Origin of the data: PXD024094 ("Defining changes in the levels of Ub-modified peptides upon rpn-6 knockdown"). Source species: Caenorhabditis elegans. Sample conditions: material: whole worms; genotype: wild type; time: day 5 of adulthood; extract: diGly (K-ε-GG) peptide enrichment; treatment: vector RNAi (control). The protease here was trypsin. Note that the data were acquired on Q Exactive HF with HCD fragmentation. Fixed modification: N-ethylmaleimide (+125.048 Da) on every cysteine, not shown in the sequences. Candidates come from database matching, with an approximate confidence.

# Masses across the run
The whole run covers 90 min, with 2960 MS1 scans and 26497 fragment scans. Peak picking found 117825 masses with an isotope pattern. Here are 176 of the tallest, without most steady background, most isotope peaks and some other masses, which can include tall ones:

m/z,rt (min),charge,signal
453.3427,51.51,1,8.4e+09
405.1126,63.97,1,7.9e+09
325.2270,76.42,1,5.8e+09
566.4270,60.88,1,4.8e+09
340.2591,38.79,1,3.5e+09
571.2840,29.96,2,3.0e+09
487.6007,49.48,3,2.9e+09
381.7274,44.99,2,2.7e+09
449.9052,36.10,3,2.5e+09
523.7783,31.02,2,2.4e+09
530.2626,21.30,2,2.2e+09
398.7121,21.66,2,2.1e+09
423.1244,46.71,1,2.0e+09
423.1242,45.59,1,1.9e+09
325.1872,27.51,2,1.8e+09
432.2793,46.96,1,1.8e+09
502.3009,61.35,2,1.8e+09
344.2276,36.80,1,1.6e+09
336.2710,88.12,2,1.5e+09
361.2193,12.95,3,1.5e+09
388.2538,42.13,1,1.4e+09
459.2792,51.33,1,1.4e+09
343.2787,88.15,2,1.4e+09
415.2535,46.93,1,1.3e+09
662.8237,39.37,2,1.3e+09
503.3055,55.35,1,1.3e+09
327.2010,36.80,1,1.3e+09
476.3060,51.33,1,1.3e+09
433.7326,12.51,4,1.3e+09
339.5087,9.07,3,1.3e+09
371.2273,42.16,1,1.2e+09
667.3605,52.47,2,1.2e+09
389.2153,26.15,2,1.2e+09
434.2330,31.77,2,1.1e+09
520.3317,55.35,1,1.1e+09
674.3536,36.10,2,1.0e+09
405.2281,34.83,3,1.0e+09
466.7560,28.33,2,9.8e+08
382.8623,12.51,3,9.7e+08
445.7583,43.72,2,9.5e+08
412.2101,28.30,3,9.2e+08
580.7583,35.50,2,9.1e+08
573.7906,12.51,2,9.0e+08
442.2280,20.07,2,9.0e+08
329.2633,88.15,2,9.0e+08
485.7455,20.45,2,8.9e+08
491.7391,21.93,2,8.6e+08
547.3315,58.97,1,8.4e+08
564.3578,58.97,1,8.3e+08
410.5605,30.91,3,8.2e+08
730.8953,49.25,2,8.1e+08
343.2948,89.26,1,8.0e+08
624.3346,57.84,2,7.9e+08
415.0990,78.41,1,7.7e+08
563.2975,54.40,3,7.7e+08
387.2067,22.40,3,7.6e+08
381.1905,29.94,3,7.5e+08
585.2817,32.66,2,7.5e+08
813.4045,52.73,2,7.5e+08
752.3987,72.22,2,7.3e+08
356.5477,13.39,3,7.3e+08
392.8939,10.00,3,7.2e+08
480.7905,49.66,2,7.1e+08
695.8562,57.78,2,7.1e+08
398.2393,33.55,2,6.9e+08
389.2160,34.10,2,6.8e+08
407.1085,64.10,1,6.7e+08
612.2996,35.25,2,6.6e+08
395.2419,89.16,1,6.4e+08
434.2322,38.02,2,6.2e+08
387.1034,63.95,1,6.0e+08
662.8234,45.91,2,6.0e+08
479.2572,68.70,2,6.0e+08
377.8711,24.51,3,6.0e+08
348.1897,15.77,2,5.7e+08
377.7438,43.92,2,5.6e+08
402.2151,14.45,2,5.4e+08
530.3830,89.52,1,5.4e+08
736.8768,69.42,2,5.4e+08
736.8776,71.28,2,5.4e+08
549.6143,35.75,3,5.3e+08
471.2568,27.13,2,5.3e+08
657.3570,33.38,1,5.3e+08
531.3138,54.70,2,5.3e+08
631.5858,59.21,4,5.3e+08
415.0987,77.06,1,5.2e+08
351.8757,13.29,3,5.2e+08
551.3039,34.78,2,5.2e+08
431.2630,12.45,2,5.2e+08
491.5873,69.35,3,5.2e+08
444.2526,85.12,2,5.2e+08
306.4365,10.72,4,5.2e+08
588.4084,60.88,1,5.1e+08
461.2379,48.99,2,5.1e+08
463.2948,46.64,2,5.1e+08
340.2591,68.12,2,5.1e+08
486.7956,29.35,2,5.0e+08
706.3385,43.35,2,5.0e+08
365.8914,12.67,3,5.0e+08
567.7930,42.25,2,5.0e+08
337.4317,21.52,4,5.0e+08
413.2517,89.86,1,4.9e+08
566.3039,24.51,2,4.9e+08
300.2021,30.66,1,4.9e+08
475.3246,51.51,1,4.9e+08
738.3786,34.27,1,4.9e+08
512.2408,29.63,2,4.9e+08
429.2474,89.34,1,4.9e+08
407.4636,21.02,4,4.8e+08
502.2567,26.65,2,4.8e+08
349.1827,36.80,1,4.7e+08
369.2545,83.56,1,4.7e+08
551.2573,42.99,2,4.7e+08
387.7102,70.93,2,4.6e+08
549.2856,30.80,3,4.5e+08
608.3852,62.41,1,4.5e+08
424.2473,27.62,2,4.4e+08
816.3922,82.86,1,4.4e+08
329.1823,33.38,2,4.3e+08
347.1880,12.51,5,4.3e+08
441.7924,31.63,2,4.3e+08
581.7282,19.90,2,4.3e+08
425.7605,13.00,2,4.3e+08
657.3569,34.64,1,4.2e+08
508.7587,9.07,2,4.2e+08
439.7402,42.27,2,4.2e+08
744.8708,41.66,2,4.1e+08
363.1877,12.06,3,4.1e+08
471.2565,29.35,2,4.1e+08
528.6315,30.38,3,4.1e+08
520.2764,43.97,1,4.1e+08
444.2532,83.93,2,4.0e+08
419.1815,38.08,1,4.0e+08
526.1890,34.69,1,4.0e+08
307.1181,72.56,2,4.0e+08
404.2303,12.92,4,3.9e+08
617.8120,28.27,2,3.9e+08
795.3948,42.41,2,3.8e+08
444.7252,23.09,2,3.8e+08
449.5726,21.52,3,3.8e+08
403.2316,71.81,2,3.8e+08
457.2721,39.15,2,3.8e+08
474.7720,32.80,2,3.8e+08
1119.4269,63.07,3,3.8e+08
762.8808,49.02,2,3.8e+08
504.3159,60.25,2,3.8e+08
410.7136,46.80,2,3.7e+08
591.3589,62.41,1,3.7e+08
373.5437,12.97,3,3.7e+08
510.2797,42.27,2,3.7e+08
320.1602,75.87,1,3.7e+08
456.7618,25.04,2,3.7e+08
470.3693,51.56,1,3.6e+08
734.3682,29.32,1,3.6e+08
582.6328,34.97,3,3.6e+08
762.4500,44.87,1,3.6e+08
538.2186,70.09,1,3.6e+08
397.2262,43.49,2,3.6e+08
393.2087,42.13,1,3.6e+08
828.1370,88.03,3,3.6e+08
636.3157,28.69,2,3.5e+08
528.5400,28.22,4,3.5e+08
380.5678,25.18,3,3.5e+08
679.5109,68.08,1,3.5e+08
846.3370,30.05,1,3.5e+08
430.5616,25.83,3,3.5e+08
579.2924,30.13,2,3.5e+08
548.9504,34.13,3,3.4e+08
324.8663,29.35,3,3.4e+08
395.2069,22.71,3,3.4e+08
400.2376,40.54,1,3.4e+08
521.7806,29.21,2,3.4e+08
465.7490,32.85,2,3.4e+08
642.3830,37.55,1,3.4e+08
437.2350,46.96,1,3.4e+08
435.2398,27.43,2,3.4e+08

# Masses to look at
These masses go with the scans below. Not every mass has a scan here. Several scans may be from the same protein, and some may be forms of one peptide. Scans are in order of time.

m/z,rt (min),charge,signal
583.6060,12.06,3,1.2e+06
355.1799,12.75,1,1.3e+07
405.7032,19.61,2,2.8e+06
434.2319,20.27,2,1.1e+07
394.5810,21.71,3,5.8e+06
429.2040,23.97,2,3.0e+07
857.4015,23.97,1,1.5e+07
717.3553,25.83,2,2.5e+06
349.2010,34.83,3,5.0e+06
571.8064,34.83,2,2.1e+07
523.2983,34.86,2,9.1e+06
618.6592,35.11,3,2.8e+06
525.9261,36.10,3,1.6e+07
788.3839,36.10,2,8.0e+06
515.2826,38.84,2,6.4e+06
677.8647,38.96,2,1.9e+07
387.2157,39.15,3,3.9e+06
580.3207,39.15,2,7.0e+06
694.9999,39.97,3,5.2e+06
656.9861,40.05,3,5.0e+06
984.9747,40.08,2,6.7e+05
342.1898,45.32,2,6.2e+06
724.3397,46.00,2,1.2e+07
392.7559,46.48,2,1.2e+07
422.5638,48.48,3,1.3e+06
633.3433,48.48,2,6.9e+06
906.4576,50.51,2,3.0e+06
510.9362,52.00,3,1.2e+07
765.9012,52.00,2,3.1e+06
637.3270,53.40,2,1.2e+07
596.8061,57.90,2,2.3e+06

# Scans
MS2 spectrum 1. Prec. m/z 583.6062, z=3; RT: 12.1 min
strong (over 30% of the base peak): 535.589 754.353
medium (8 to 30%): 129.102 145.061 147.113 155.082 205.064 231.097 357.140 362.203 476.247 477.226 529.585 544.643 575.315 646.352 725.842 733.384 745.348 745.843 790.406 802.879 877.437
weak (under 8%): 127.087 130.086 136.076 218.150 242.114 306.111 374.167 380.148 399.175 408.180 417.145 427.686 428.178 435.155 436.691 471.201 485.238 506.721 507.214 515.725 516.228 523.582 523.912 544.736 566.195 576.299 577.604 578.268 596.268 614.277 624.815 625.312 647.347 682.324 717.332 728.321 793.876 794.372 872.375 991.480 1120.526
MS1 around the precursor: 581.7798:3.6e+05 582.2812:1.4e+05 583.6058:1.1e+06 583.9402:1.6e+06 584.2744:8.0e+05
Fragment assignments: 127.087 (int(PG-CO)) | 129.102 (y1-H2O) | 130.086 (y1-NH3) | 145.061 (b2) | 147.113 (y1) | 155.082 (int(PG)) | 218.150 (y2) | 242.114 (b3) | 357.140 (int(PGSD)) | 362.203 (y4) | 427.686 (b9-H2O(2+)) | 428.178 (b9-NH3(2+)) | 436.691 (b9(2+)) | 471.201 (b10-H2O(2+)) | 476.247 (y5) | 485.238 (int(PGSDK)) | 535.589 (y17(3+)) | 575.315 (y6) | 577.604 (precursor-H2O(3+)) | 614.277 (int(PGSDKE)) | 624.815 (y13(2+)) | 625.312 (y13(2+)+i) | 646.352 (y7) | 682.324 (y14(2+)) | 717.332 (y15-NH3(2+)) | 725.842 (y15(2+)) | 733.384 (y8) | 745.348 (y16-H2O(2+)) | 745.843 (y16-NH3(2+)) | 754.353 (y16(2+)) | 790.406 (y9) | 793.876 (y17-H2O(2+)) | 794.372 (y17-NH3(2+)) | 802.879 (y17(2+)) | 872.375 (b9) | 877.437 (y10) | 991.480 (y11) | 1120.526 (y12)
Ranked matches:
* GSPGSDKENSGSAVNGSAK, confident
From: Nucleolar protein 16 (CELE_F49E2.5, A0A4V0IKJ7)

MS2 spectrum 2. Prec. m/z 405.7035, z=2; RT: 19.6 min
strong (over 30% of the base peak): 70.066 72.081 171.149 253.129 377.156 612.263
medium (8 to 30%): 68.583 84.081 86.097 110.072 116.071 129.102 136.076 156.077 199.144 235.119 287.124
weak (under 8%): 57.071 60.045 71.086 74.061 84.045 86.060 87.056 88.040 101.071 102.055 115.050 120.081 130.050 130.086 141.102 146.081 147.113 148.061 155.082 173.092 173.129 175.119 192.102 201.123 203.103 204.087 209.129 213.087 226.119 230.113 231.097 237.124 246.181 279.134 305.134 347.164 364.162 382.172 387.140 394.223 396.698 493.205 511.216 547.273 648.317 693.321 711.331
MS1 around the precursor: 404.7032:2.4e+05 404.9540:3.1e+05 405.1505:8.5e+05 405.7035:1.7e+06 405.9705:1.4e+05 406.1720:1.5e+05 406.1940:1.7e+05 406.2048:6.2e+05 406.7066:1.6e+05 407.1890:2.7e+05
Fragment assignments: 70.066 (imm(P)) | 72.081 (imm(V)) | 74.061 (imm(T)) | 84.045 (imm(E-H2O)) | 102.055 (imm(E)) | 110.072 (imm(H)) | 156.077 (y1) | 171.149 (a2) | 173.129 (int(VT-CO)) | 199.144 (b2) | 201.123 (int(VT)) | 203.103 (int(TE-CO)) | 213.087 (int(TE-H2O)) | 231.097 (int(TE)) | 235.119 (y2-H2O) | 253.129 (y2) | 347.164 (y6-H2O(2+)) | 364.162 (y3-H2O) | 382.172 (y3) | 396.698 (precursor-H2O(2+)) | 493.205 (y4-H2O) | 511.216 (y4) | 612.263 (y5) | 693.321 (y6-H2O) | 711.331 (y6)
Ranked matches:
* VVTEEPH, confident
From: Nucleolar protein 16 (CELE_F49E2.5, A0A4V0IKJ7)

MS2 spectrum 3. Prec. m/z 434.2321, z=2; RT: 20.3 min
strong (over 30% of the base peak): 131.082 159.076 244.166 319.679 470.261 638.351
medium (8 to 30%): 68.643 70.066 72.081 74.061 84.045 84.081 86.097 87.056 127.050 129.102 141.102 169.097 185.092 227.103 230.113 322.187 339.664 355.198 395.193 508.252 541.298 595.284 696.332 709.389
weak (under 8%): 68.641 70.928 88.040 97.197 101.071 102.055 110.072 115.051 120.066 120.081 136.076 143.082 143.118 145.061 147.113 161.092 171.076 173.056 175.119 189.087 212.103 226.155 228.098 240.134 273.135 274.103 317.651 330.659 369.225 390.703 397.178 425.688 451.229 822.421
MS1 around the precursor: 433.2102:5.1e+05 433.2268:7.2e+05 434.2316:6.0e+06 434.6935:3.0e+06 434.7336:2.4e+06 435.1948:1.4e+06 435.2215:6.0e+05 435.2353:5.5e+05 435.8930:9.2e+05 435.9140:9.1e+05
Fragment assignments: 70.066 (imm(P)) | 84.045 (imm(E-H2O)) | 84.081 (imm(K-NH3)) | 102.055 (imm(E)) | 129.102 (y1-H2O) | 131.082 (a2) | 141.102 (int(AP-CO)) | 143.082 (int(AA)) | 147.113 (y1) | 159.076 (b2) | 169.097 (int(AP)) | 212.103 (b3-H2O) | 226.155 (y2-H2O) | 227.103 (int(PE)) | 230.113 (b3) | 240.134 (int(AAP)) | 244.166 (y2) | 319.679 (y6(2+)) | 355.198 (y7(2+)) | 395.193 (int(PAPE)) | 470.261 (y4) | 541.298 (y5) | 638.351 (y6) | 709.389 (y7)
Ranked matches:
* SAAPAPEPK, confident
From: Nucleolar protein 16 (CELE_F49E2.5, A0A4V0IKJ7)

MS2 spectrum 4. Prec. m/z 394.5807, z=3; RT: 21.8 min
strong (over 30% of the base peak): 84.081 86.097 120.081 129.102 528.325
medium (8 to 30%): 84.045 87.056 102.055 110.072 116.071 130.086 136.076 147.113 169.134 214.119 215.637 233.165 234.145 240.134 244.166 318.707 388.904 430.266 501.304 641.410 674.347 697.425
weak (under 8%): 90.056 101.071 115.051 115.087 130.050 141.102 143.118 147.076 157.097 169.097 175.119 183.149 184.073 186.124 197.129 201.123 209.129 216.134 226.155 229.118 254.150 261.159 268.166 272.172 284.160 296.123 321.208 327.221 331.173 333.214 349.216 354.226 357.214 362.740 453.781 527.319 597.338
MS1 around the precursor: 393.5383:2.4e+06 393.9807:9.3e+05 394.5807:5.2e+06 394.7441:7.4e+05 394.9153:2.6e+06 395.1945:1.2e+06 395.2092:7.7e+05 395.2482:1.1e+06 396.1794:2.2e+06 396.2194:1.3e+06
Fragment assignments: 84.045 (imm(E-H2O)) | 84.081 (imm(K-NH3)) | 102.055 (imm(E)) | 129.102 (y1-H2O) | 130.086 (y1-NH3) | 147.113 (y1) | 215.637 (y4(2+)) | 216.134 (y2-H2O) | 234.145 (y2) | 333.214 (y3) | 349.216 (y7(2+)) | 357.214 (b3) | 388.904 (precursor-NH3(3+)) | 430.266 (y4) | 501.304 (y5) | 527.319 (y10(2+)) | 697.425 (y7)
Ranked matches:
* KVEKPVAPVSK, confident
From: Nucleolar protein 16 (CELE_F49E2.5, A0A4V0IKJ7)

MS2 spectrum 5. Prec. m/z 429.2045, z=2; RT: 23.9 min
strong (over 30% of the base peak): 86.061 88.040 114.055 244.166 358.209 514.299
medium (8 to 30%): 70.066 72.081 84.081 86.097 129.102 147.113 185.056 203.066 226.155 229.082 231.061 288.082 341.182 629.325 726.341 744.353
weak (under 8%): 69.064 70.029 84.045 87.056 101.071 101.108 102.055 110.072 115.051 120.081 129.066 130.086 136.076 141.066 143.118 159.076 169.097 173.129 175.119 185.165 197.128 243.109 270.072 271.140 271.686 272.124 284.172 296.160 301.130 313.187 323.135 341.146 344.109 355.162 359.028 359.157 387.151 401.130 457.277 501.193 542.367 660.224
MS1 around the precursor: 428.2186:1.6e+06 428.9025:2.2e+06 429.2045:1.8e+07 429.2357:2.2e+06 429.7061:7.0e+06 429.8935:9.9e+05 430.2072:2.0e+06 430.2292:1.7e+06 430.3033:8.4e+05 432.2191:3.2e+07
Fragment assignments: 70.066 (imm(P)) | 72.081 (imm(V)) | 84.081 (imm(K-NH3)) | 86.061 (a1) | 87.056 (imm(N)) | 88.040 (imm(D)) | 101.108 (imm(K)) | 114.055 (b1) | 129.102 (y1-H2O) | 130.086 (y1-NH3) | 147.113 (y1) | 203.066 (int(DD-CO)) | 226.155 (y2-H2O) | 229.082 (b2) | 231.061 (int(DD)) | 244.166 (y2) | 271.140 (int(GVN)) | 272.124 (int(DGV)) | 288.082 (int(DDG)) | 341.182 (y3-NH3) | 344.109 (b3) | 358.209 (y3) | 387.151 (int(DDGV)) | 401.130 (b4) | 457.277 (y4) | 514.299 (y5) | 629.325 (y6) | 726.341 (y7-H2O) | 744.353 (y7)
Ranked matches:
* (+42.01)-ADDGVNPK, confident
From: Small nuclear ribonucleoprotein associated homolog 13 (snu-13, Q21568)

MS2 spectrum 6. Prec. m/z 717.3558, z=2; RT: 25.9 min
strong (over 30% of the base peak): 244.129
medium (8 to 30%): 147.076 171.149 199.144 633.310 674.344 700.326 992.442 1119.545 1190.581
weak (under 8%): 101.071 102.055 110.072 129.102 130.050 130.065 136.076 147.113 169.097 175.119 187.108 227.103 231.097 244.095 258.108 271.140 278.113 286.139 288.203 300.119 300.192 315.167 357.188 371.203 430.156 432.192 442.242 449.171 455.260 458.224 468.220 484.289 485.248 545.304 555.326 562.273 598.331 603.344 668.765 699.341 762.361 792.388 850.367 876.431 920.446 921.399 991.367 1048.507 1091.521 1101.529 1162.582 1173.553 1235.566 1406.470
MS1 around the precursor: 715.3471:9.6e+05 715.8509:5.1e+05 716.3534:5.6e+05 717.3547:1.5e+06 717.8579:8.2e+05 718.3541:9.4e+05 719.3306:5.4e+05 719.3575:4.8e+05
Compared with scan 2, the neutral mass is about 623.30 Da heavier. Shared peaks include scan 2's b2. Shifted by that mass: scan 2's y2 to 876.431 (y8 here), y5 to 1235.566 (y11 here).
Fragment assignments: 101.071 (imm(Q)) | 102.055 (imm(E)) | 110.072 (imm(H)) | 130.050 (y1-NH3) | 147.076 (y1) | 169.097 (int(AP)) | 171.149 (a2) | 199.144 (b2) | 227.103 (y2-NH3) | 231.097 (int(TE)) | 244.129 (y2) | 271.140 (int(QAA)) | 300.192 (b3) | 315.167 (y3) | 562.273 (int(PHQQA)) | 633.310 (int(PHQQAA)) | 792.388 (b7) | 876.431 (y8) | 920.446 (b8) | 1048.507 (b9) | 1101.529 (b10-H2O) | 1119.545 (b10) | 1162.582 (a11) | 1173.553 (b11-NH3) | 1190.581 (b11) | 1235.566 (y11)
Ranked matches:
* VVTEEPHQQAAPQ, confident
From: Nucleolar protein 16 (CELE_F49E2.5, A0A4V0IKJ7)

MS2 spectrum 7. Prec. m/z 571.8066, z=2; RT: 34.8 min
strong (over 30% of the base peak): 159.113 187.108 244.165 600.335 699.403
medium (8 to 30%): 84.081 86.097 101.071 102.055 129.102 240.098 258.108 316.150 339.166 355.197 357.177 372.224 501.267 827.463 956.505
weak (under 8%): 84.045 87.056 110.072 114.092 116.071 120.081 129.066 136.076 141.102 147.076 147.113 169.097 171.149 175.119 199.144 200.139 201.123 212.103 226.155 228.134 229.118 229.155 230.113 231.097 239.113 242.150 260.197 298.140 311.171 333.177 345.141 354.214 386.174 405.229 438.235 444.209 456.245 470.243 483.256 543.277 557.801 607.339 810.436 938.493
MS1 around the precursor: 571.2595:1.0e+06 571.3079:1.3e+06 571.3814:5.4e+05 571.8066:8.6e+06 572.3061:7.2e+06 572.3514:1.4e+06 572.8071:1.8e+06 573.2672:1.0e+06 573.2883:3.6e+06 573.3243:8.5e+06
Fragment assignments: 84.045 (imm(E-H2O)) | 84.081 (imm(K-NH3)) | 101.071 (imm(Q)) | 102.055 (imm(E)) | 129.102 (y1-H2O) | 147.113 (y1) | 159.113 (a2) | 169.097 (b2-H2O) | 171.149 (int(VV-CO)) | 187.108 (b2) | 199.144 (int(VV)) | 200.139 (int(QV-CO)) | 201.123 (int(VE-CO)) | 226.155 (y2-H2O) | 228.134 (int(QV)) | 229.118 (int(VE)) | 230.113 (int(EQ-CO)) | 240.098 (int(EQ-H2O)) | 244.165 (y2) | 258.108 (int(EQ)) | 298.140 (b3-H2O) | 316.150 (b3) | 339.166 (int(VEQ-H2O)) | 354.214 (y3-H2O) | 355.197 (y3-NH3) | 357.177 (int(VEQ)) | 372.224 (y3) | 405.229 (y7-H2O(2+)) | 444.209 (b4) | 456.245 (int(VEQV)) | 470.243 (y8-NH3(2+)) | 483.256 (y4-H2O) | 501.267 (y4) | 543.277 (b5) | 600.335 (y5) | 699.403 (y6) | 810.436 (y7-NH3) | 827.463 (y7) | 938.493 (y8-H2O) | 956.505 (y8)
Ranked matches:
* SVEQVVEQPK, confident
From: Nucleolar protein 16 (CELE_F49E2.5, A0A4V0IKJ7)

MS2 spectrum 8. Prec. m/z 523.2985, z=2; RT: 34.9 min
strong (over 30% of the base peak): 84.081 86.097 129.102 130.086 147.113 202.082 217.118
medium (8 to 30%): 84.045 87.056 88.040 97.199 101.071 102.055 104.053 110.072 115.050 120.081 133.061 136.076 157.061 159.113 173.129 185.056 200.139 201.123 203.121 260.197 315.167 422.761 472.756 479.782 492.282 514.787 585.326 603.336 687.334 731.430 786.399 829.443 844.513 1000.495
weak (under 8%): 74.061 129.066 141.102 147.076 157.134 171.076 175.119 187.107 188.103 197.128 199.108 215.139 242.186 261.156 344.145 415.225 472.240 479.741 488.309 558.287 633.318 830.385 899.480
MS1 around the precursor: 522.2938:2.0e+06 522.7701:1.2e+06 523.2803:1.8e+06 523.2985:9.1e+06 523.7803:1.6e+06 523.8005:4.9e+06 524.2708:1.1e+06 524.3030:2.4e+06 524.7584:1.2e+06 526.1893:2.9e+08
Fragment assignments: 84.045 (imm(E-H2O)) | 84.081 (imm(K-NH3)) | 86.097 (imm(L/I)) | 87.056 (imm(N)) | 88.040 (imm(D)) | 102.055 (imm(E)) | 129.102 (y1-H2O) | 130.086 (y1-NH3) | 147.113 (y1) | 185.056 (b2-NH3) | 202.082 (b2) | 242.186 (y2-H2O) | 260.197 (y2) | 315.167 (b3) | 344.145 (int(DEV)) | 422.761 (y7(2+)) | 472.240 (int(KDEV)) | 479.782 (y8(2+)) | 488.309 (y4) | 514.787 (precursor-NH3(2+)) | 558.287 (b5) | 585.326 (y5-H2O) | 603.336 (y5) | 687.334 (b6) | 731.430 (y6) | 786.399 (b7) | 844.513 (y7) | 899.480 (b8)
Ranked matches:
* SNLKDEVLK, confident
From: Small ribosomal subunit protein uS5 (rps-2, P51403)

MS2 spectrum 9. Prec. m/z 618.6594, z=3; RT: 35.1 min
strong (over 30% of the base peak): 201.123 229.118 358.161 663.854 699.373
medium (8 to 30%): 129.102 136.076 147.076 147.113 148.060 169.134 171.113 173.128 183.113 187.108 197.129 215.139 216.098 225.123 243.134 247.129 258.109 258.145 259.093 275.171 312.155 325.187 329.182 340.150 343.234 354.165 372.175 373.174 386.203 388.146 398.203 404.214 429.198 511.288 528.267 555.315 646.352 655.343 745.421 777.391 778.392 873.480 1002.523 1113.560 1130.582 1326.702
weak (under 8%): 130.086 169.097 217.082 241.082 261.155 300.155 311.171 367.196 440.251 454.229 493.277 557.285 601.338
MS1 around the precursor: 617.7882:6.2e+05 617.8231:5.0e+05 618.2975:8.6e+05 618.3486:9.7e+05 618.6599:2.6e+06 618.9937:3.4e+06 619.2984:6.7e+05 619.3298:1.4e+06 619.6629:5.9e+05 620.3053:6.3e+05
Fragment assignments: 129.102 (y1-H2O) | 130.086 (y1-NH3) | 147.113 (y1) | 169.097 (int(AP)) | 169.134 (int(PV-CO)) | 171.113 (int(VA)) | 197.129 (int(PV)) | 201.123 (a2) | 229.118 (b2) | 241.082 (int(EE-H2O)) | 258.109 (int(QE)) | 258.145 (y2-NH3) | 259.093 (int(EE)) | 275.171 (y2) | 300.155 (int(EVA)) | 325.187 (int(PVQ)) | 340.150 (b3-H2O) | 358.161 (b3) | 386.203 (y3-H2O) | 404.214 (y3) | 429.198 (int(EEVA)) | 454.229 (int(PVQE)) | 528.267 (b5) | 557.285 (y8-NH3(2+)) | 646.352 (y4) | 655.343 (y10-NH3(2+)) | 663.854 (y10(2+)) | 699.373 (y11(2+)) | 745.421 (y5) | 873.480 (y6) | 1002.523 (y7) | 1113.560 (y8-NH3) | 1130.582 (y8) | 1326.702 (y10)
Ranked matches:
* VEEVAPVQEQVK(+114.04)EQK, confident
From: Nucleolar protein 16 (CELE_F49E2.5, A0A4V0IKJ7)

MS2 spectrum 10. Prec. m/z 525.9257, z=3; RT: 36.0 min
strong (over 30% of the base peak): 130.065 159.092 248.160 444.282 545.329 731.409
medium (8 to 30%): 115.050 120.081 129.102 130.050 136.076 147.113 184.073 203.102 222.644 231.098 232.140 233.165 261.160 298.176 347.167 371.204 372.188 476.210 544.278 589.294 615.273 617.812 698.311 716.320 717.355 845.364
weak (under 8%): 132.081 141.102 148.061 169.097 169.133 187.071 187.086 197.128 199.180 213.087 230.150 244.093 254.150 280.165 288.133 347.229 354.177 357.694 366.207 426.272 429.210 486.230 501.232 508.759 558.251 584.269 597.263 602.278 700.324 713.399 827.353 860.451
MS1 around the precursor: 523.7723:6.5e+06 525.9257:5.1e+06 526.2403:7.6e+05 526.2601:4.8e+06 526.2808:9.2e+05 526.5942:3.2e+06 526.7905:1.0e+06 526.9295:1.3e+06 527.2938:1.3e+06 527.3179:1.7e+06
Fragment assignments: 115.050 (b2) | 129.102 (y1-H2O) | 147.113 (y1) | 159.092 (imm(W)) | 169.133 (int(PV-CO)) | 187.071 (int(GE)) | 197.128 (int(PV)) | 203.102 (int(ET-CO)) | 213.087 (int(ET-H2O)) | 222.644 (y4(2+)) | 230.150 (y2-H2O) | 231.098 (int(ET)) | 244.093 (b3) | 248.160 (y2) | 280.165 (int(TPV-H2O)) | 288.133 (int(WT)) | 298.176 (int(TPV)) | 347.229 (y3) | 354.177 (int(EK(+114.04)-H2O)) | 357.694 (y6-NH3(2+)) | 366.207 (y6(2+)) | 372.188 (int(EK(+114.04))) | 426.272 (y4-H2O) | 429.210 (int(GEK(+114.04))) | 444.282 (y4) | 486.230 (b4) | 501.232 (int(EK(+114.04)E)) | 545.329 (y5) | 558.251 (int(GEK(+114.04)E)) | 597.263 (b5-H2O) | 602.278 (int(EK(+114.04)ET)) | 615.273 (b5) | 698.311 (b6-H2O) | 713.399 (y6-H2O) | 716.320 (b6) | 731.409 (y6) | 827.353 (b7-H2O) | 845.364 (b7) | 860.451 (y7)
Ranked matches:
* GGEK(+114.04)ETEWTPVTK, confident
From: Small ribosomal subunit protein uS5 (rps-2, P51403)

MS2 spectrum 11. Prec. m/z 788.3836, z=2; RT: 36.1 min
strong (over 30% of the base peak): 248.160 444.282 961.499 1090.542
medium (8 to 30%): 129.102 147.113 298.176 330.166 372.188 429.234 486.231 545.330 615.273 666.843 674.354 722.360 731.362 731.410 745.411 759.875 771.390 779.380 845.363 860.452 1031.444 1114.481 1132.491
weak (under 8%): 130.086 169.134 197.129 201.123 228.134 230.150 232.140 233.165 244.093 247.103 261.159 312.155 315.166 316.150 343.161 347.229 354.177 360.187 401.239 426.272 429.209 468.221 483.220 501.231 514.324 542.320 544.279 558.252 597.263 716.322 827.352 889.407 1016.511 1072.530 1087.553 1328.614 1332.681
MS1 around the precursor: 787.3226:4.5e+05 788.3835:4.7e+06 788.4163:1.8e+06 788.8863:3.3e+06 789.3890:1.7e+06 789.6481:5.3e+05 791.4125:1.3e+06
The same neutral mass as scan 10, in a different charge state and at about the same time. The peaks in common include that scan's b7, y1, y2, y3, y4, y5, y6 and y7.
Fragment assignments: 129.102 (y1-H2O) | 130.086 (y1-NH3) | 147.113 (y1) | 169.134 (int(PV-CO)) | 197.129 (int(PV)) | 201.123 (int(VT)) | 230.150 (y2-H2O) | 244.093 (b3) | 248.160 (y2) | 298.176 (int(TPV)) | 347.229 (y3) | 354.177 (int(EK(+114.04)-H2O)) | 372.188 (int(EK(+114.04))) | 426.272 (y4-H2O) | 429.209 (int(GEK(+114.04))) | 444.282 (y4) | 468.221 (b4-H2O) | 483.220 (int(EK(+114.04)E-H2O)) | 486.231 (b4) | 501.231 (int(EK(+114.04)E)) | 545.330 (y5) | 558.252 (int(GEK(+114.04)E)) | 597.263 (b5-H2O) | 615.273 (b5) | 666.843 (y10(2+)) | 716.322 (b6) | 722.360 (y11-H2O(2+)) | 731.362 (y11(2+)) | 731.410 (y6) | 759.875 (y12(2+)) | 779.380 (precursor-H2O(2+)) | 827.352 (b7-H2O) | 845.363 (b7) | 860.452 (y7) | 961.499 (y8) | 1031.444 (b8) | 1072.530 (y9-H2O) | 1090.542 (y9) | 1114.481 (b9-H2O) | 1132.491 (b9) | 1328.614 (b11) | 1332.681 (y10)
Ranked matches:
* GGEK(+114.04)ETEWTPVTK, confident
From: Small ribosomal subunit protein uS5 (rps-2, P51403)

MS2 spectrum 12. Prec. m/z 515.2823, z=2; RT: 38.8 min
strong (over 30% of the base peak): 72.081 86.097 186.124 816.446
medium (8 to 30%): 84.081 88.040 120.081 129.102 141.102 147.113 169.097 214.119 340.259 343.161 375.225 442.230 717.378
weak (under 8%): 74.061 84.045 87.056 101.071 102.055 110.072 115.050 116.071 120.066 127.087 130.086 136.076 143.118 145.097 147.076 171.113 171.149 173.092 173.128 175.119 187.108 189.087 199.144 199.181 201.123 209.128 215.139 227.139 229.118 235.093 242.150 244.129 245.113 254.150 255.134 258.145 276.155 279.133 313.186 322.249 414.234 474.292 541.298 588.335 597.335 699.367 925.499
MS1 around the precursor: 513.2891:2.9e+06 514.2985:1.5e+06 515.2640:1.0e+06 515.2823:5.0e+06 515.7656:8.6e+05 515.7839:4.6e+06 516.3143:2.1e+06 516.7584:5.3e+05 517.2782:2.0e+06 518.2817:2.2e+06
Fragment assignments: 72.081 (imm(V)) | 84.045 (imm(E-H2O)) | 84.081 (imm(K-NH3)) | 87.056 (a1) | 102.055 (imm(E)) | 129.102 (y1-H2O) | 130.086 (y1-NH3) | 147.113 (y1) | 171.149 (int(VV-CO)) | 186.124 (a2) | 199.144 (int(VV)) | 201.123 (int(VE-CO)) | 214.119 (b2) | 229.118 (int(VE)) | 258.145 (y2-H2O) | 276.155 (y2) | 313.186 (b3) | 343.161 (int(VEN)) | 375.225 (y3) | 414.234 (a4) | 442.230 (b4) | 474.292 (y4) | 588.335 (y5) | 699.367 (y6-H2O) | 717.378 (y6) | 816.446 (y7)
Ranked matches:
* NVVENVVEK, confident
From: Nucleolar protein 16 (CELE_F49E2.5, A0A4V0IKJ7)

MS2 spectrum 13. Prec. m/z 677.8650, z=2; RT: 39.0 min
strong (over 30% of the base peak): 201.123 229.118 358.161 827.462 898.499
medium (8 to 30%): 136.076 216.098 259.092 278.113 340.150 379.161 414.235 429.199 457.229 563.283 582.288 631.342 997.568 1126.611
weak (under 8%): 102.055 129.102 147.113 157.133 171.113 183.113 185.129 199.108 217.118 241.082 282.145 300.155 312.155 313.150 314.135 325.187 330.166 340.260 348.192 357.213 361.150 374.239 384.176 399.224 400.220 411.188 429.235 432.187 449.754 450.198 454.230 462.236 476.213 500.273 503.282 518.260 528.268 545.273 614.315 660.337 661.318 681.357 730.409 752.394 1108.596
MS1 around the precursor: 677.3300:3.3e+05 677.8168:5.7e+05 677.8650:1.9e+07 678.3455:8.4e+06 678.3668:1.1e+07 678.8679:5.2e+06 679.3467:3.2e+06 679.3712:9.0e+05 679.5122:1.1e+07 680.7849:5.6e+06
Compared with scan 9, this peptide measures about 499.24 Da lighter. Recurring here: that scan's b2, b3, b5 and y1. Moved by the same mass, divided by the ion's charge: that scan's y6 to 374.239 (y3 here), y7 to 503.282 (y4 here), y8 to 631.342 (y5 here), y10 to 827.462 (y7 here), y10(2+) to 414.235 (y7(2+) here).
Fragment assignments: 102.055 (imm(E)) | 129.102 (y1-H2O) | 147.113 (y1) | 171.113 (int(VA)) | 201.123 (a2) | 229.118 (b2) | 241.082 (int(EE-H2O)) | 259.092 (int(EE)) | 282.145 (int(EVA-H2O)) | 300.155 (int(EVA)) | 325.187 (int(PVQ)) | 330.166 (a3) | 340.150 (b3-H2O) | 357.213 (y3-NH3) | 358.161 (b3) | 374.239 (y3) | 414.235 (y7(2+)) | 429.199 (int(EEVA)) | 429.235 (a4) | 449.754 (y8(2+)) | 454.230 (int(PVQE)) | 457.229 (b4) | 500.273 (a5) | 503.282 (y4) | 528.268 (b5) | 582.288 (int(PVQEQ)) | 614.315 (y5-NH3) | 631.342 (y5) | 681.357 (int(PVQEQV)) | 730.409 (y6) | 827.462 (y7) | 898.499 (y8) | 997.568 (y9) | 1108.596 (y10-H2O) | 1126.611 (y10)
Ranked matches:
* VEEVAPVQEQVK, confident
From: Nucleolar protein 16 (CELE_F49E2.5, A0A4V0IKJ7)

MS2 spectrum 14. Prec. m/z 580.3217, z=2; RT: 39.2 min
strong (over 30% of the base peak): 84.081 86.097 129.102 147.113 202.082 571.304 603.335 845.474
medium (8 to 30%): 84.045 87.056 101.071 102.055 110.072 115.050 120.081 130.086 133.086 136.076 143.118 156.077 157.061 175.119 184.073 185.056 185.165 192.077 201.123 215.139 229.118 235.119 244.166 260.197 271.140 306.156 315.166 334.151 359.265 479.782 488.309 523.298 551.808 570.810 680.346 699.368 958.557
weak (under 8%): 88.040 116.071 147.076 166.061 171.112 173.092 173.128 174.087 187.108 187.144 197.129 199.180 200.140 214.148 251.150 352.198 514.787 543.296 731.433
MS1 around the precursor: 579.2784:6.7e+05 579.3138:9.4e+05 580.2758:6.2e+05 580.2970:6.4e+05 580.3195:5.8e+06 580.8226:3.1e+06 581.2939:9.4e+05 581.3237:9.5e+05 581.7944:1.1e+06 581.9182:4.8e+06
Against scan 8, this peptide measures about 114.05 Da heavier. Recurring here: scan 8's b2, b3, y1, y2, y4 and y5. Shifted by that mass, divided by the ion's charge: that scan's y6 to 845.474, y7 to 958.557, y7(2+) to 479.782.
Fragment assignments: 84.045 (imm(E-H2O)) | 84.081 (imm(K-NH3)) | 86.097 (imm(L/I)) | 87.056 (imm(N)) | 88.040 (imm(D)) | 102.055 (imm(E)) | 129.102 (y1-H2O) | 130.086 (y1-NH3) | 147.113 (y1) | 174.087 (a2) | 184.073 (b2-H2O) | 185.056 (b2-NH3) | 201.123 (int(EV-CO)) | 202.082 (b2) | 229.118 (int(EV)) | 260.197 (y2) | 315.166 (b3) | 359.265 (y3) | 479.782 (y7(2+)) | 488.309 (y4) | 603.335 (y5) | 845.474 (y6) | 958.557 (y7)
Ranked matches:
* SNLK(+114.04)DEVLK, confident
From: Small ribosomal subunit protein uS5 (rps-2, P51403)

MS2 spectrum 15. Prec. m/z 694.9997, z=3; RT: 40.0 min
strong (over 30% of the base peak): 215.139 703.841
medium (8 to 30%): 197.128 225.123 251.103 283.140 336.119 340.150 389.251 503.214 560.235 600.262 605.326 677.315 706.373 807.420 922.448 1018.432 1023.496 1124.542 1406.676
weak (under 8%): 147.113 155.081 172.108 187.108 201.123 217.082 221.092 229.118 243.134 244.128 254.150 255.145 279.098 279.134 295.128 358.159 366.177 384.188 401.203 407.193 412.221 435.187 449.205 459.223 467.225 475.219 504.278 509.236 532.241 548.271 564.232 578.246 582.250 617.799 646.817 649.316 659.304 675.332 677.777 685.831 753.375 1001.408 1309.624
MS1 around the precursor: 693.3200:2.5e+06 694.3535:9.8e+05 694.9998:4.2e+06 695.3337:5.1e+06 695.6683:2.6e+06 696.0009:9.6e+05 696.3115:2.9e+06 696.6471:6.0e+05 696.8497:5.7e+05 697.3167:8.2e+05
Fragment assignments: 147.113 (y1) | 155.081 (int(PG)) | 197.128 (int(VP)) | 201.123 (int(LD-CO)) | 215.139 (a2) | 217.082 (int(TD)) | 221.092 (int(YG)) | 225.123 (b2-H2O) | 229.118 (int(LD)) | 243.134 (b2) | 244.128 (y3-NH3(2+)) | 251.103 (int(DY-CO)) | 254.150 (int(GVP)) | 279.098 (int(DY)) | 283.140 (int(PGQ)) | 336.119 (int(DYG)) | 340.150 (b3-H2O) | 358.159 (b3) | 384.188 (int(PGQT)) | 389.251 (y2) | 435.187 (int(DYGV)) | 449.205 (int(LDYG)) | 459.223 (int(TDK(+114.04))) | 503.214 (b4-H2O) | 504.278 (y3) | 560.235 (b5-H2O) | 578.246 (b5) | 600.262 (int(PGQTTD)) | 605.326 (y4) | 617.799 (y10-H2O(2+)) | 649.316 (a6) | 659.304 (b6-H2O) | 677.315 (b6) | 703.841 (y12(2+)) | 706.373 (y5) | 753.375 (y13(2+)) | 807.420 (y6) | 922.448 (y7) | 1023.496 (y8) | 1124.542 (y9) | 1309.624 (y11) | 1406.676 (y12)
Ranked matches:
* ELDYGVPGQTTDTTTDK(+114.04)K, confident
From: Nucleolar protein 16 (CELE_F49E2.5, A0A4V0IKJ7)

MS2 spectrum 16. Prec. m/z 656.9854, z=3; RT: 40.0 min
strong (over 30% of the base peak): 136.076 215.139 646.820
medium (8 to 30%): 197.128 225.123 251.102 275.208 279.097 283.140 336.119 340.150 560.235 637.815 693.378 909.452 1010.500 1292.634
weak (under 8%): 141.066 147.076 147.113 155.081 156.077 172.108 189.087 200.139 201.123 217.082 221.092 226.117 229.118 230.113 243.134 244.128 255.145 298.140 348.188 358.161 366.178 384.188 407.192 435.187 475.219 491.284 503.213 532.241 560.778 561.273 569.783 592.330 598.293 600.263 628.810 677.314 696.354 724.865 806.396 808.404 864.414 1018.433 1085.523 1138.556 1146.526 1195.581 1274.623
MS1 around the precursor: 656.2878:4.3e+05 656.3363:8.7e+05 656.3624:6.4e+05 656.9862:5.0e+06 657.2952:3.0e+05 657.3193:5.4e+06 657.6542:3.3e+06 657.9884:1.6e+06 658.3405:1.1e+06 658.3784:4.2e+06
Against scan 15, this peptide measures about 114.04 Da lighter. The peaks in common include scan 15's b2, b3, b6 and y1. Shifted by that mass: that scan's y2 to 275.208, y4 to 491.284, y5 to 592.330, y6 to 693.378, y7 to 808.404.
Fragment assignments: 136.076 (imm(Y)) | 147.113 (y1) | 155.081 (int(PG)) | 189.087 (int(TD-CO)) | 197.128 (int(VP)) | 201.123 (int(LD-CO)) | 215.139 (a2) | 217.082 (int(TD)) | 221.092 (int(YG)) | 225.123 (b2-H2O) | 229.118 (int(LD)) | 230.113 (int(QT)) | 243.134 (b2) | 244.128 (int(DK)) | 251.102 (int(DY-CO)) | 275.208 (y2) | 279.097 (int(DY)) | 283.140 (int(PGQ)) | 336.119 (int(DYG)) | 340.150 (b3-H2O) | 358.161 (b3) | 384.188 (int(PGQT)) | 435.187 (int(DYGV)) | 491.284 (y4) | 503.213 (b4-H2O) | 560.235 (b5-H2O) | 560.778 (y10-H2O(2+)) | 561.273 (y10-NH3(2+)) | 569.783 (y10(2+)) | 592.330 (y5) | 598.293 (y11(2+)) | 600.263 (int(PGQTTD)) | 637.815 (y12-H2O(2+)) | 646.820 (y12(2+)) | 677.314 (b6) | 693.378 (y6) | 696.354 (y13(2+)) | 724.865 (y14(2+)) | 806.396 (y15(2+)) | 808.404 (y7) | 909.452 (y8) | 1010.500 (y9) | 1138.556 (y10) | 1195.581 (y11) | 1274.623 (y12-H2O) | 1292.634 (y12)
Ranked matches:
* ELDYGVPGQTTDTTTDKK, confident
From: Nucleolar protein 16 (CELE_F49E2.5, A0A4V0IKJ7)

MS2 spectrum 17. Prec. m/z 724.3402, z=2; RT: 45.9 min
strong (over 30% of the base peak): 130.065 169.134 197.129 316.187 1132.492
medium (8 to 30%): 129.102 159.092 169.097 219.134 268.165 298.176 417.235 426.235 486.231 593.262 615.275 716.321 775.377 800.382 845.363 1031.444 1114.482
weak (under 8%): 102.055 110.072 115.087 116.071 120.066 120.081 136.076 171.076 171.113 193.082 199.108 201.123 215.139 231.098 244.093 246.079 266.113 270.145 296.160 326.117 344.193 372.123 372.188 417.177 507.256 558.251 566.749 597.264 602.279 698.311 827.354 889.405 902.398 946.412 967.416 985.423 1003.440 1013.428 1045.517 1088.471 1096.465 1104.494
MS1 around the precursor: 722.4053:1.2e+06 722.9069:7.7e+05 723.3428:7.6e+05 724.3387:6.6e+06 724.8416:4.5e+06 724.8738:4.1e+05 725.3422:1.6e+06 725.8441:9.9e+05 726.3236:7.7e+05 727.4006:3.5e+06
Compared with scan 11, the neutral mass is about 128.09 Da lighter. Shared peaks include that scan's b3, b4, b5, b6, b7, b8 and b9. Shifted by that mass: that scan's y4 to 316.187 (y3 here), y5 to 417.235 (y4 here).
Fragment assignments: 102.055 (y1-H2O) | 120.066 (y1) | 159.092 (imm(W)) | 169.134 (int(PV-CO)) | 171.113 (int(TP-CO)) | 197.129 (int(PV)) | 199.108 (int(TP)) | 201.123 (y2-H2O) | 219.134 (y2) | 231.098 (int(ET)) | 244.093 (b3) | 298.176 (y3-H2O) | 316.187 (y3) | 344.193 (int(EK(+114.04)-CO)) | 372.188 (int(EK(+114.04))) | 417.177 (int(TEW)) | 417.235 (y4) | 486.231 (b4) | 558.251 (int(GEK(+114.04)E)) | 566.749 (b9(2+)) | 597.264 (b5-H2O) | 602.279 (int(EK(+114.04)ET)) | 615.275 (b5) | 698.311 (b6-H2O) | 716.321 (b6) | 827.354 (b7-H2O) | 845.363 (b7) | 1013.428 (b8-H2O) | 1031.444 (b8) | 1104.494 (a9) | 1114.482 (b9-H2O) | 1132.492 (b9)
Ranked matches:
* GGEK(+114.04)ETEWTPVT, confident
From: Small ribosomal subunit protein uS5 (rps-2, P51403)

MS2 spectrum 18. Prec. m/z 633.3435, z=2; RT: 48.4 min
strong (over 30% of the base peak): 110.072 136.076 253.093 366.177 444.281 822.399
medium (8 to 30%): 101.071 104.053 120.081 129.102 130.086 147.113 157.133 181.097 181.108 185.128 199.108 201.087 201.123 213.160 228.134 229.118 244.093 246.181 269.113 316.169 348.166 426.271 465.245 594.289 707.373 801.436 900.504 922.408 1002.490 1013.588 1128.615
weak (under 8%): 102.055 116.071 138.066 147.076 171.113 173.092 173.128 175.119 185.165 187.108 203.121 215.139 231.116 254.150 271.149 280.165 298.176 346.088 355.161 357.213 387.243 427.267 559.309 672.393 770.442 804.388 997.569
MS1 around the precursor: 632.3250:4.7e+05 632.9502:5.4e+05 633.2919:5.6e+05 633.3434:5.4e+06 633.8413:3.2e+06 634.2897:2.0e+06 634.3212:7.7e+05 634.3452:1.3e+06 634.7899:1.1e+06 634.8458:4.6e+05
Fragment assignments: 102.055 (imm(E)) | 110.072 (imm(H)) | 129.102 (y1-H2O) | 130.086 (y1-NH3) | 147.113 (y1) | 171.113 (int(PT-CO)) | 173.128 (int(TV-CO)) | 181.097 (int(PT-H2O)) | 185.165 (int(IV-CO)) | 199.108 (int(PT)) | 201.123 (int(TV)) | 213.160 (int(IV)) | 229.118 (int(DI)) | 246.181 (y2) | 253.093 (b2) | 280.165 (int(PTV-H2O)) | 298.176 (int(PTV)) | 348.166 (b3-H2O) | 366.177 (b3) | 426.271 (y4-H2O) | 444.281 (y4) | 465.245 (b4) | 559.309 (y5) | 594.289 (b5) | 672.393 (y6) | 707.373 (b6) | 801.436 (y7) | 804.388 (b7-H2O) | 822.399 (b7) | 900.504 (y8) | 1002.490 (b9-H2O) | 1013.588 (y9) | 1128.615 (y10)
Ranked matches:
* HDIVEIDPTVK, confident
From: Nucleolar protein 16 (CELE_F49E2.5, A0A4V0IKJ7)

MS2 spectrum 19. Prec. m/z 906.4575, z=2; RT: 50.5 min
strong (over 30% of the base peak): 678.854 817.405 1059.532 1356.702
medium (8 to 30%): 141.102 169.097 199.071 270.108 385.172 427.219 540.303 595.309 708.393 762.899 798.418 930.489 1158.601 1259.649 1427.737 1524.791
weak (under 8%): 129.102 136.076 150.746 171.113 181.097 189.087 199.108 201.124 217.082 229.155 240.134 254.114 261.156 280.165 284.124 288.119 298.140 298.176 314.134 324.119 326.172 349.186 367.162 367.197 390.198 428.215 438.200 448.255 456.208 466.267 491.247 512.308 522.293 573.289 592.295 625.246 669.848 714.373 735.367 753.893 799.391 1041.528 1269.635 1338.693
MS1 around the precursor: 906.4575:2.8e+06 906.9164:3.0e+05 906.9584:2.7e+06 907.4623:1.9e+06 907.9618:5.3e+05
Fragment assignments: 129.102 (y1-H2O) | 141.102 (int(AP-CO)) | 169.097 (int(AP)) | 171.113 (int(PT-CO)) | 181.097 (int(PT-H2O)) | 189.087 (a2) | 199.071 (b2-H2O) | 199.108 (int(PT)) | 201.124 (int(TV)) | 217.082 (b2) | 240.134 (int(APA)) | 261.156 (y3) | 270.108 (b3-H2O) | 280.165 (int(PTV-H2O)) | 288.119 (b3) | 298.176 (int(PTV)) | 367.162 (b4-H2O) | 367.197 (int(PAPT)) | 385.172 (b4) | 390.198 (y4) | 427.219 (int(PTVE)) | 428.215 (a5) | 438.200 (b5-H2O) | 456.208 (b5) | 466.267 (int(PAPTV)) | 491.247 (y5) | 540.303 (int(PTVEI)) | 592.295 (y6) | 595.309 (int(PAPTVE)) | 669.848 (y13-H2O(2+)) | 678.854 (y13(2+)) | 714.373 (y14(2+)) | 735.367 (b8-H2O) | 753.893 (y15-H2O(2+)) | 762.899 (y15(2+)) | 798.418 (y16(2+)) | 799.391 (y8-H2O) | 817.405 (y8) | 930.489 (y9) | 1041.528 (y10-H2O) | 1059.532 (y10) | 1158.601 (y11) | 1259.649 (y12) | 1338.693 (y13-H2O) | 1356.702 (y13) | 1427.737 (y14) | 1524.791 (y15)
Ranked matches:
* DTAPAPTVEIPQTTEGGK, confident
From: Nucleolar protein 16 (CELE_F49E2.5, A0A4V0IKJ7)

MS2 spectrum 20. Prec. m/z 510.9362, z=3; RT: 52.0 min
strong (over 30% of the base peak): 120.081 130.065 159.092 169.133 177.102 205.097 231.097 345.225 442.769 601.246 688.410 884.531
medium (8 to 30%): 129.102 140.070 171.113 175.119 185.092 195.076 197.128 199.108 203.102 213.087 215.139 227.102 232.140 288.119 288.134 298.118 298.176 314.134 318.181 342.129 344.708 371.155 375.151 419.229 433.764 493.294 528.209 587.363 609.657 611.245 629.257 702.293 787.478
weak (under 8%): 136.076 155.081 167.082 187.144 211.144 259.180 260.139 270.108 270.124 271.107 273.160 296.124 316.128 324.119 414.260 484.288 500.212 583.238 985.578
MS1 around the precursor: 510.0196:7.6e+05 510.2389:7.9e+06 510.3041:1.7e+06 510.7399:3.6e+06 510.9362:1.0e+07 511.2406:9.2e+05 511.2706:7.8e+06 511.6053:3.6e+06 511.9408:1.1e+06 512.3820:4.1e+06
Fragment assignments: 159.092 (imm(W)) | 169.133 (int(PV-CO)) | 171.113 (int(LG)) | 175.119 (y1) | 197.128 (int(PV)) | 199.108 (int(TP)) | 203.102 (a2) | 213.087 (b2-H2O) | 231.097 (b2) | 232.140 (y2) | 260.139 (int(WT-CO)) | 270.124 (int(WT-H2O)) | 288.134 (int(WT)) | 298.118 (int(EW-H2O)) | 298.176 (int(TPV)) | 316.128 (int(EW)) | 342.129 (b3-H2O) | 344.708 (y5(2+)) | 345.225 (y3) | 433.764 (y7-H2O(2+)) | 442.769 (y7(2+)) | 484.288 (y8-H2O(2+)) | 493.294 (y8(2+)) | 528.209 (b4-H2O) | 587.363 (y4) | 629.257 (b5-H2O) | 688.410 (y5) | 787.478 (y6) | 884.531 (y7) | 985.578 (y8)
Ranked matches:
* ETEWTPVTK(+114.04)LGR, confident
From: Small ribosomal subunit protein uS5 (rps-2, P51403)

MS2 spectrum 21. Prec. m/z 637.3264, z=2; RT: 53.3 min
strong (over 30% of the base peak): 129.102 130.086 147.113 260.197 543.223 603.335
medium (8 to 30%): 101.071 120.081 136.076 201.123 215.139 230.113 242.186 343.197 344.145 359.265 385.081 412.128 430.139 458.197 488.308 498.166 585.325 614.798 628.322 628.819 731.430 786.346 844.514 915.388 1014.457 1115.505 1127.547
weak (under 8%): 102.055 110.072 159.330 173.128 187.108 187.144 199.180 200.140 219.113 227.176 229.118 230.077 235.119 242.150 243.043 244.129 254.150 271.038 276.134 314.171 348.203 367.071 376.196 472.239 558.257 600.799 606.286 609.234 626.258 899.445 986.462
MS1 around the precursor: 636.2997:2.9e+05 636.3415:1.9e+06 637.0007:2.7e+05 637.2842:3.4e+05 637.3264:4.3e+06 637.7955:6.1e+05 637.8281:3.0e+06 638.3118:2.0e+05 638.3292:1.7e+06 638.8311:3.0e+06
Compared with scan 8, this peptide measures about 228.06 Da heavier. Shared peaks include scan 8's y1, y2, y4, y5, y6 and y7. Shifted by that mass: scan 8's b2 to 430.139 (b3 here), b3 to 543.223 (b4 here), b5 to 786.346 (b6 here), b6 to 915.388 (b7 here), b7 to 1014.457 (b8 here).
Fragment assignments: 102.055 (imm(E)) | 129.102 (y1-H2O) | 130.086 (y1-NH3) | 147.113 (y1) | 201.123 (int(EV-CO)) | 229.118 (int(EV)) | 242.186 (y2-H2O) | 244.129 (int(KD)) | 260.197 (y2) | 344.145 (int(DEV)) | 359.265 (y3) | 412.128 (b3-H2O) | 430.139 (b3) | 458.197 (b7(2+)) | 472.239 (int(KDEV)) | 488.308 (y4) | 543.223 (b4) | 585.325 (y5-H2O) | 603.335 (y5) | 628.322 (precursor-H2O(2+)) | 628.819 (precursor-NH3(2+)) | 731.430 (y6) | 786.346 (b6) | 844.514 (y7) | 915.388 (b7) | 986.462 (a8) | 1014.457 (b8) | 1127.547 (b9)
Ranked matches:
* CSNLKDEVLK, confident
From: Small ribosomal subunit protein uS5 (rps-2, P51403)

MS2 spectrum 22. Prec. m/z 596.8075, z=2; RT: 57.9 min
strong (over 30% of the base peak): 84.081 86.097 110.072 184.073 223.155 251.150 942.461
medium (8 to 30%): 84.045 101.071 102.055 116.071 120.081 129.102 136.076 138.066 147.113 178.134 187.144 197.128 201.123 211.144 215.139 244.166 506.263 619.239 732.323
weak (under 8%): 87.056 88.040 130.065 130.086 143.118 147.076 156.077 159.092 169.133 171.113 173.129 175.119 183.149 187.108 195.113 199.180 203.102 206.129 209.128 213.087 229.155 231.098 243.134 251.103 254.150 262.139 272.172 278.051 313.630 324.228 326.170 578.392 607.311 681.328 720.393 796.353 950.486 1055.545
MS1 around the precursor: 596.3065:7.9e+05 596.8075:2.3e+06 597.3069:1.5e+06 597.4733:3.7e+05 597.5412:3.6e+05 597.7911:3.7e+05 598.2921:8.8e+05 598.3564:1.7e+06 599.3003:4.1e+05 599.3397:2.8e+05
Fragment assignments: 84.045 (imm(E-H2O)) | 84.081 (imm(K-NH3)) | 86.097 (imm(L/I)) | 88.040 (imm(D)) | 102.055 (imm(E)) | 110.072 (imm(H)) | 129.102 (y1-H2O) | 130.086 (y1-NH3) | 147.113 (y1) | 183.149 (int(LP-CO)) | 211.144 (int(LP)) | 223.155 (a2) | 251.150 (b2) | 262.139 (y2) | 324.228 (int(LPL)) | 619.239 (y4) | 681.328 (int(PLLCE)) | 732.323 (y5) | 796.353 (int(PLLCED)) | 942.461 (y7) | 1055.545 (y8)
Ranked matches:
* HLPLLCEDK, confident
From: Small nuclear ribonucleoprotein associated homolog 13 (snu-13, Q21568)

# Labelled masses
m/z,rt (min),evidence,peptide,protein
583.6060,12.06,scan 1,GSPGSDKENSGSAVNGSAK,Nucleolar protein 16 (A0A4V0IKJ7)
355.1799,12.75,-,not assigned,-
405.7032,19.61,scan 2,VVTEEPH,Nucleolar protein 16 (A0A4V0IKJ7)
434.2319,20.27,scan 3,SAAPAPEPK,Nucleolar protein 16 (A0A4V0IKJ7)
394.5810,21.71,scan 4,KVEKPVAPVSK,Nucleolar protein 16 (A0A4V0IKJ7)
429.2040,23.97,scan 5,(+42.01)-ADDGVNPK,snu-13
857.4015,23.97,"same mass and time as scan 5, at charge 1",(+42.01)-ADDGVNPK,snu-13
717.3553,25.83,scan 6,VVTEEPHQQAAPQ,Nucleolar protein 16 (A0A4V0IKJ7)
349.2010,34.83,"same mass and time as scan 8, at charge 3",SNLKDEVLK,rps-2
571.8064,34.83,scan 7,SVEQVVEQPK,Nucleolar protein 16 (A0A4V0IKJ7)
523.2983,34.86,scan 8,SNLKDEVLK,rps-2
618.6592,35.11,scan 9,VEEVAPVQEQVK(+114.04)EQK,Nucleolar protein 16 (A0A4V0IKJ7)
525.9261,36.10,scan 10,GGEK(+114.04)ETEWTPVTK,rps-2
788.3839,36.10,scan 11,GGEK(+114.04)ETEWTPVTK,rps-2
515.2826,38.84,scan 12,NVVENVVEK,Nucleolar protein 16 (A0A4V0IKJ7)
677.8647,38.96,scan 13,VEEVAPVQEQVK,Nucleolar protein 16 (A0A4V0IKJ7)
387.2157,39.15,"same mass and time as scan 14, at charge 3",SNLK(+114.04)DEVLK,rps-2
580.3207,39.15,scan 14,SNLK(+114.04)DEVLK,rps-2
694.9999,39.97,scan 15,ELDYGVPGQTTDTTTDK(+114.04)K,Nucleolar protein 16 (A0A4V0IKJ7)
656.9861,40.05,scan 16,ELDYGVPGQTTDTTTDKK,Nucleolar protein 16 (A0A4V0IKJ7)
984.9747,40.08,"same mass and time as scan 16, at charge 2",ELDYGVPGQTTDTTTDKK,Nucleolar protein 16 (A0A4V0IKJ7)
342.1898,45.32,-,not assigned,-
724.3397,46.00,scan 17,GGEK(+114.04)ETEWTPVT,rps-2
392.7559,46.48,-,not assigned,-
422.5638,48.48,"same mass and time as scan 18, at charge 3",HDIVEIDPTVK,Nucleolar protein 16 (A0A4V0IKJ7)
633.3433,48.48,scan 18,HDIVEIDPTVK,Nucleolar protein 16 (A0A4V0IKJ7)
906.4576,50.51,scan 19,DTAPAPTVEIPQTTEGGK,Nucleolar protein 16 (A0A4V0IKJ7)
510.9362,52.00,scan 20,ETEWTPVTK(+114.04)LGR,rps-2
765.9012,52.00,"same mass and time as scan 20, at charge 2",ETEWTPVTK(+114.04)LGR,rps-2
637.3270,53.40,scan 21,CSNLKDEVLK,rps-2
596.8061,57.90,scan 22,HLPLLCEDK,snu-13

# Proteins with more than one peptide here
- Scans 1, 2, 3, 4, 6, 7, 9, 12, 13, 15, 16, 18 and 19: 12 peptides of Nucleolar protein 16 (CELE_F49E2.5, A0A4V0IKJ7). These scans cover residues 187-195, 233-255, 359-367, 538-552, 808-818, 1022-1058, 1065-1082 and 1185-1195 of its 1316 residues.
- Scans 5 and 22: 2 peptides of Small nuclear ribonucleoprotein associated homolog 13 (snu-13, Q21568). These scans cover residues 2-9 and 68-76 of its 128 residues.
- Scans 8, 10, 11, 14, 17, 20 and 21: 5 peptides of Small ribosomal subunit protein uS5 (rps-2, P51403). These scans cover residues 50-65 and 95-104 of its 272 residues.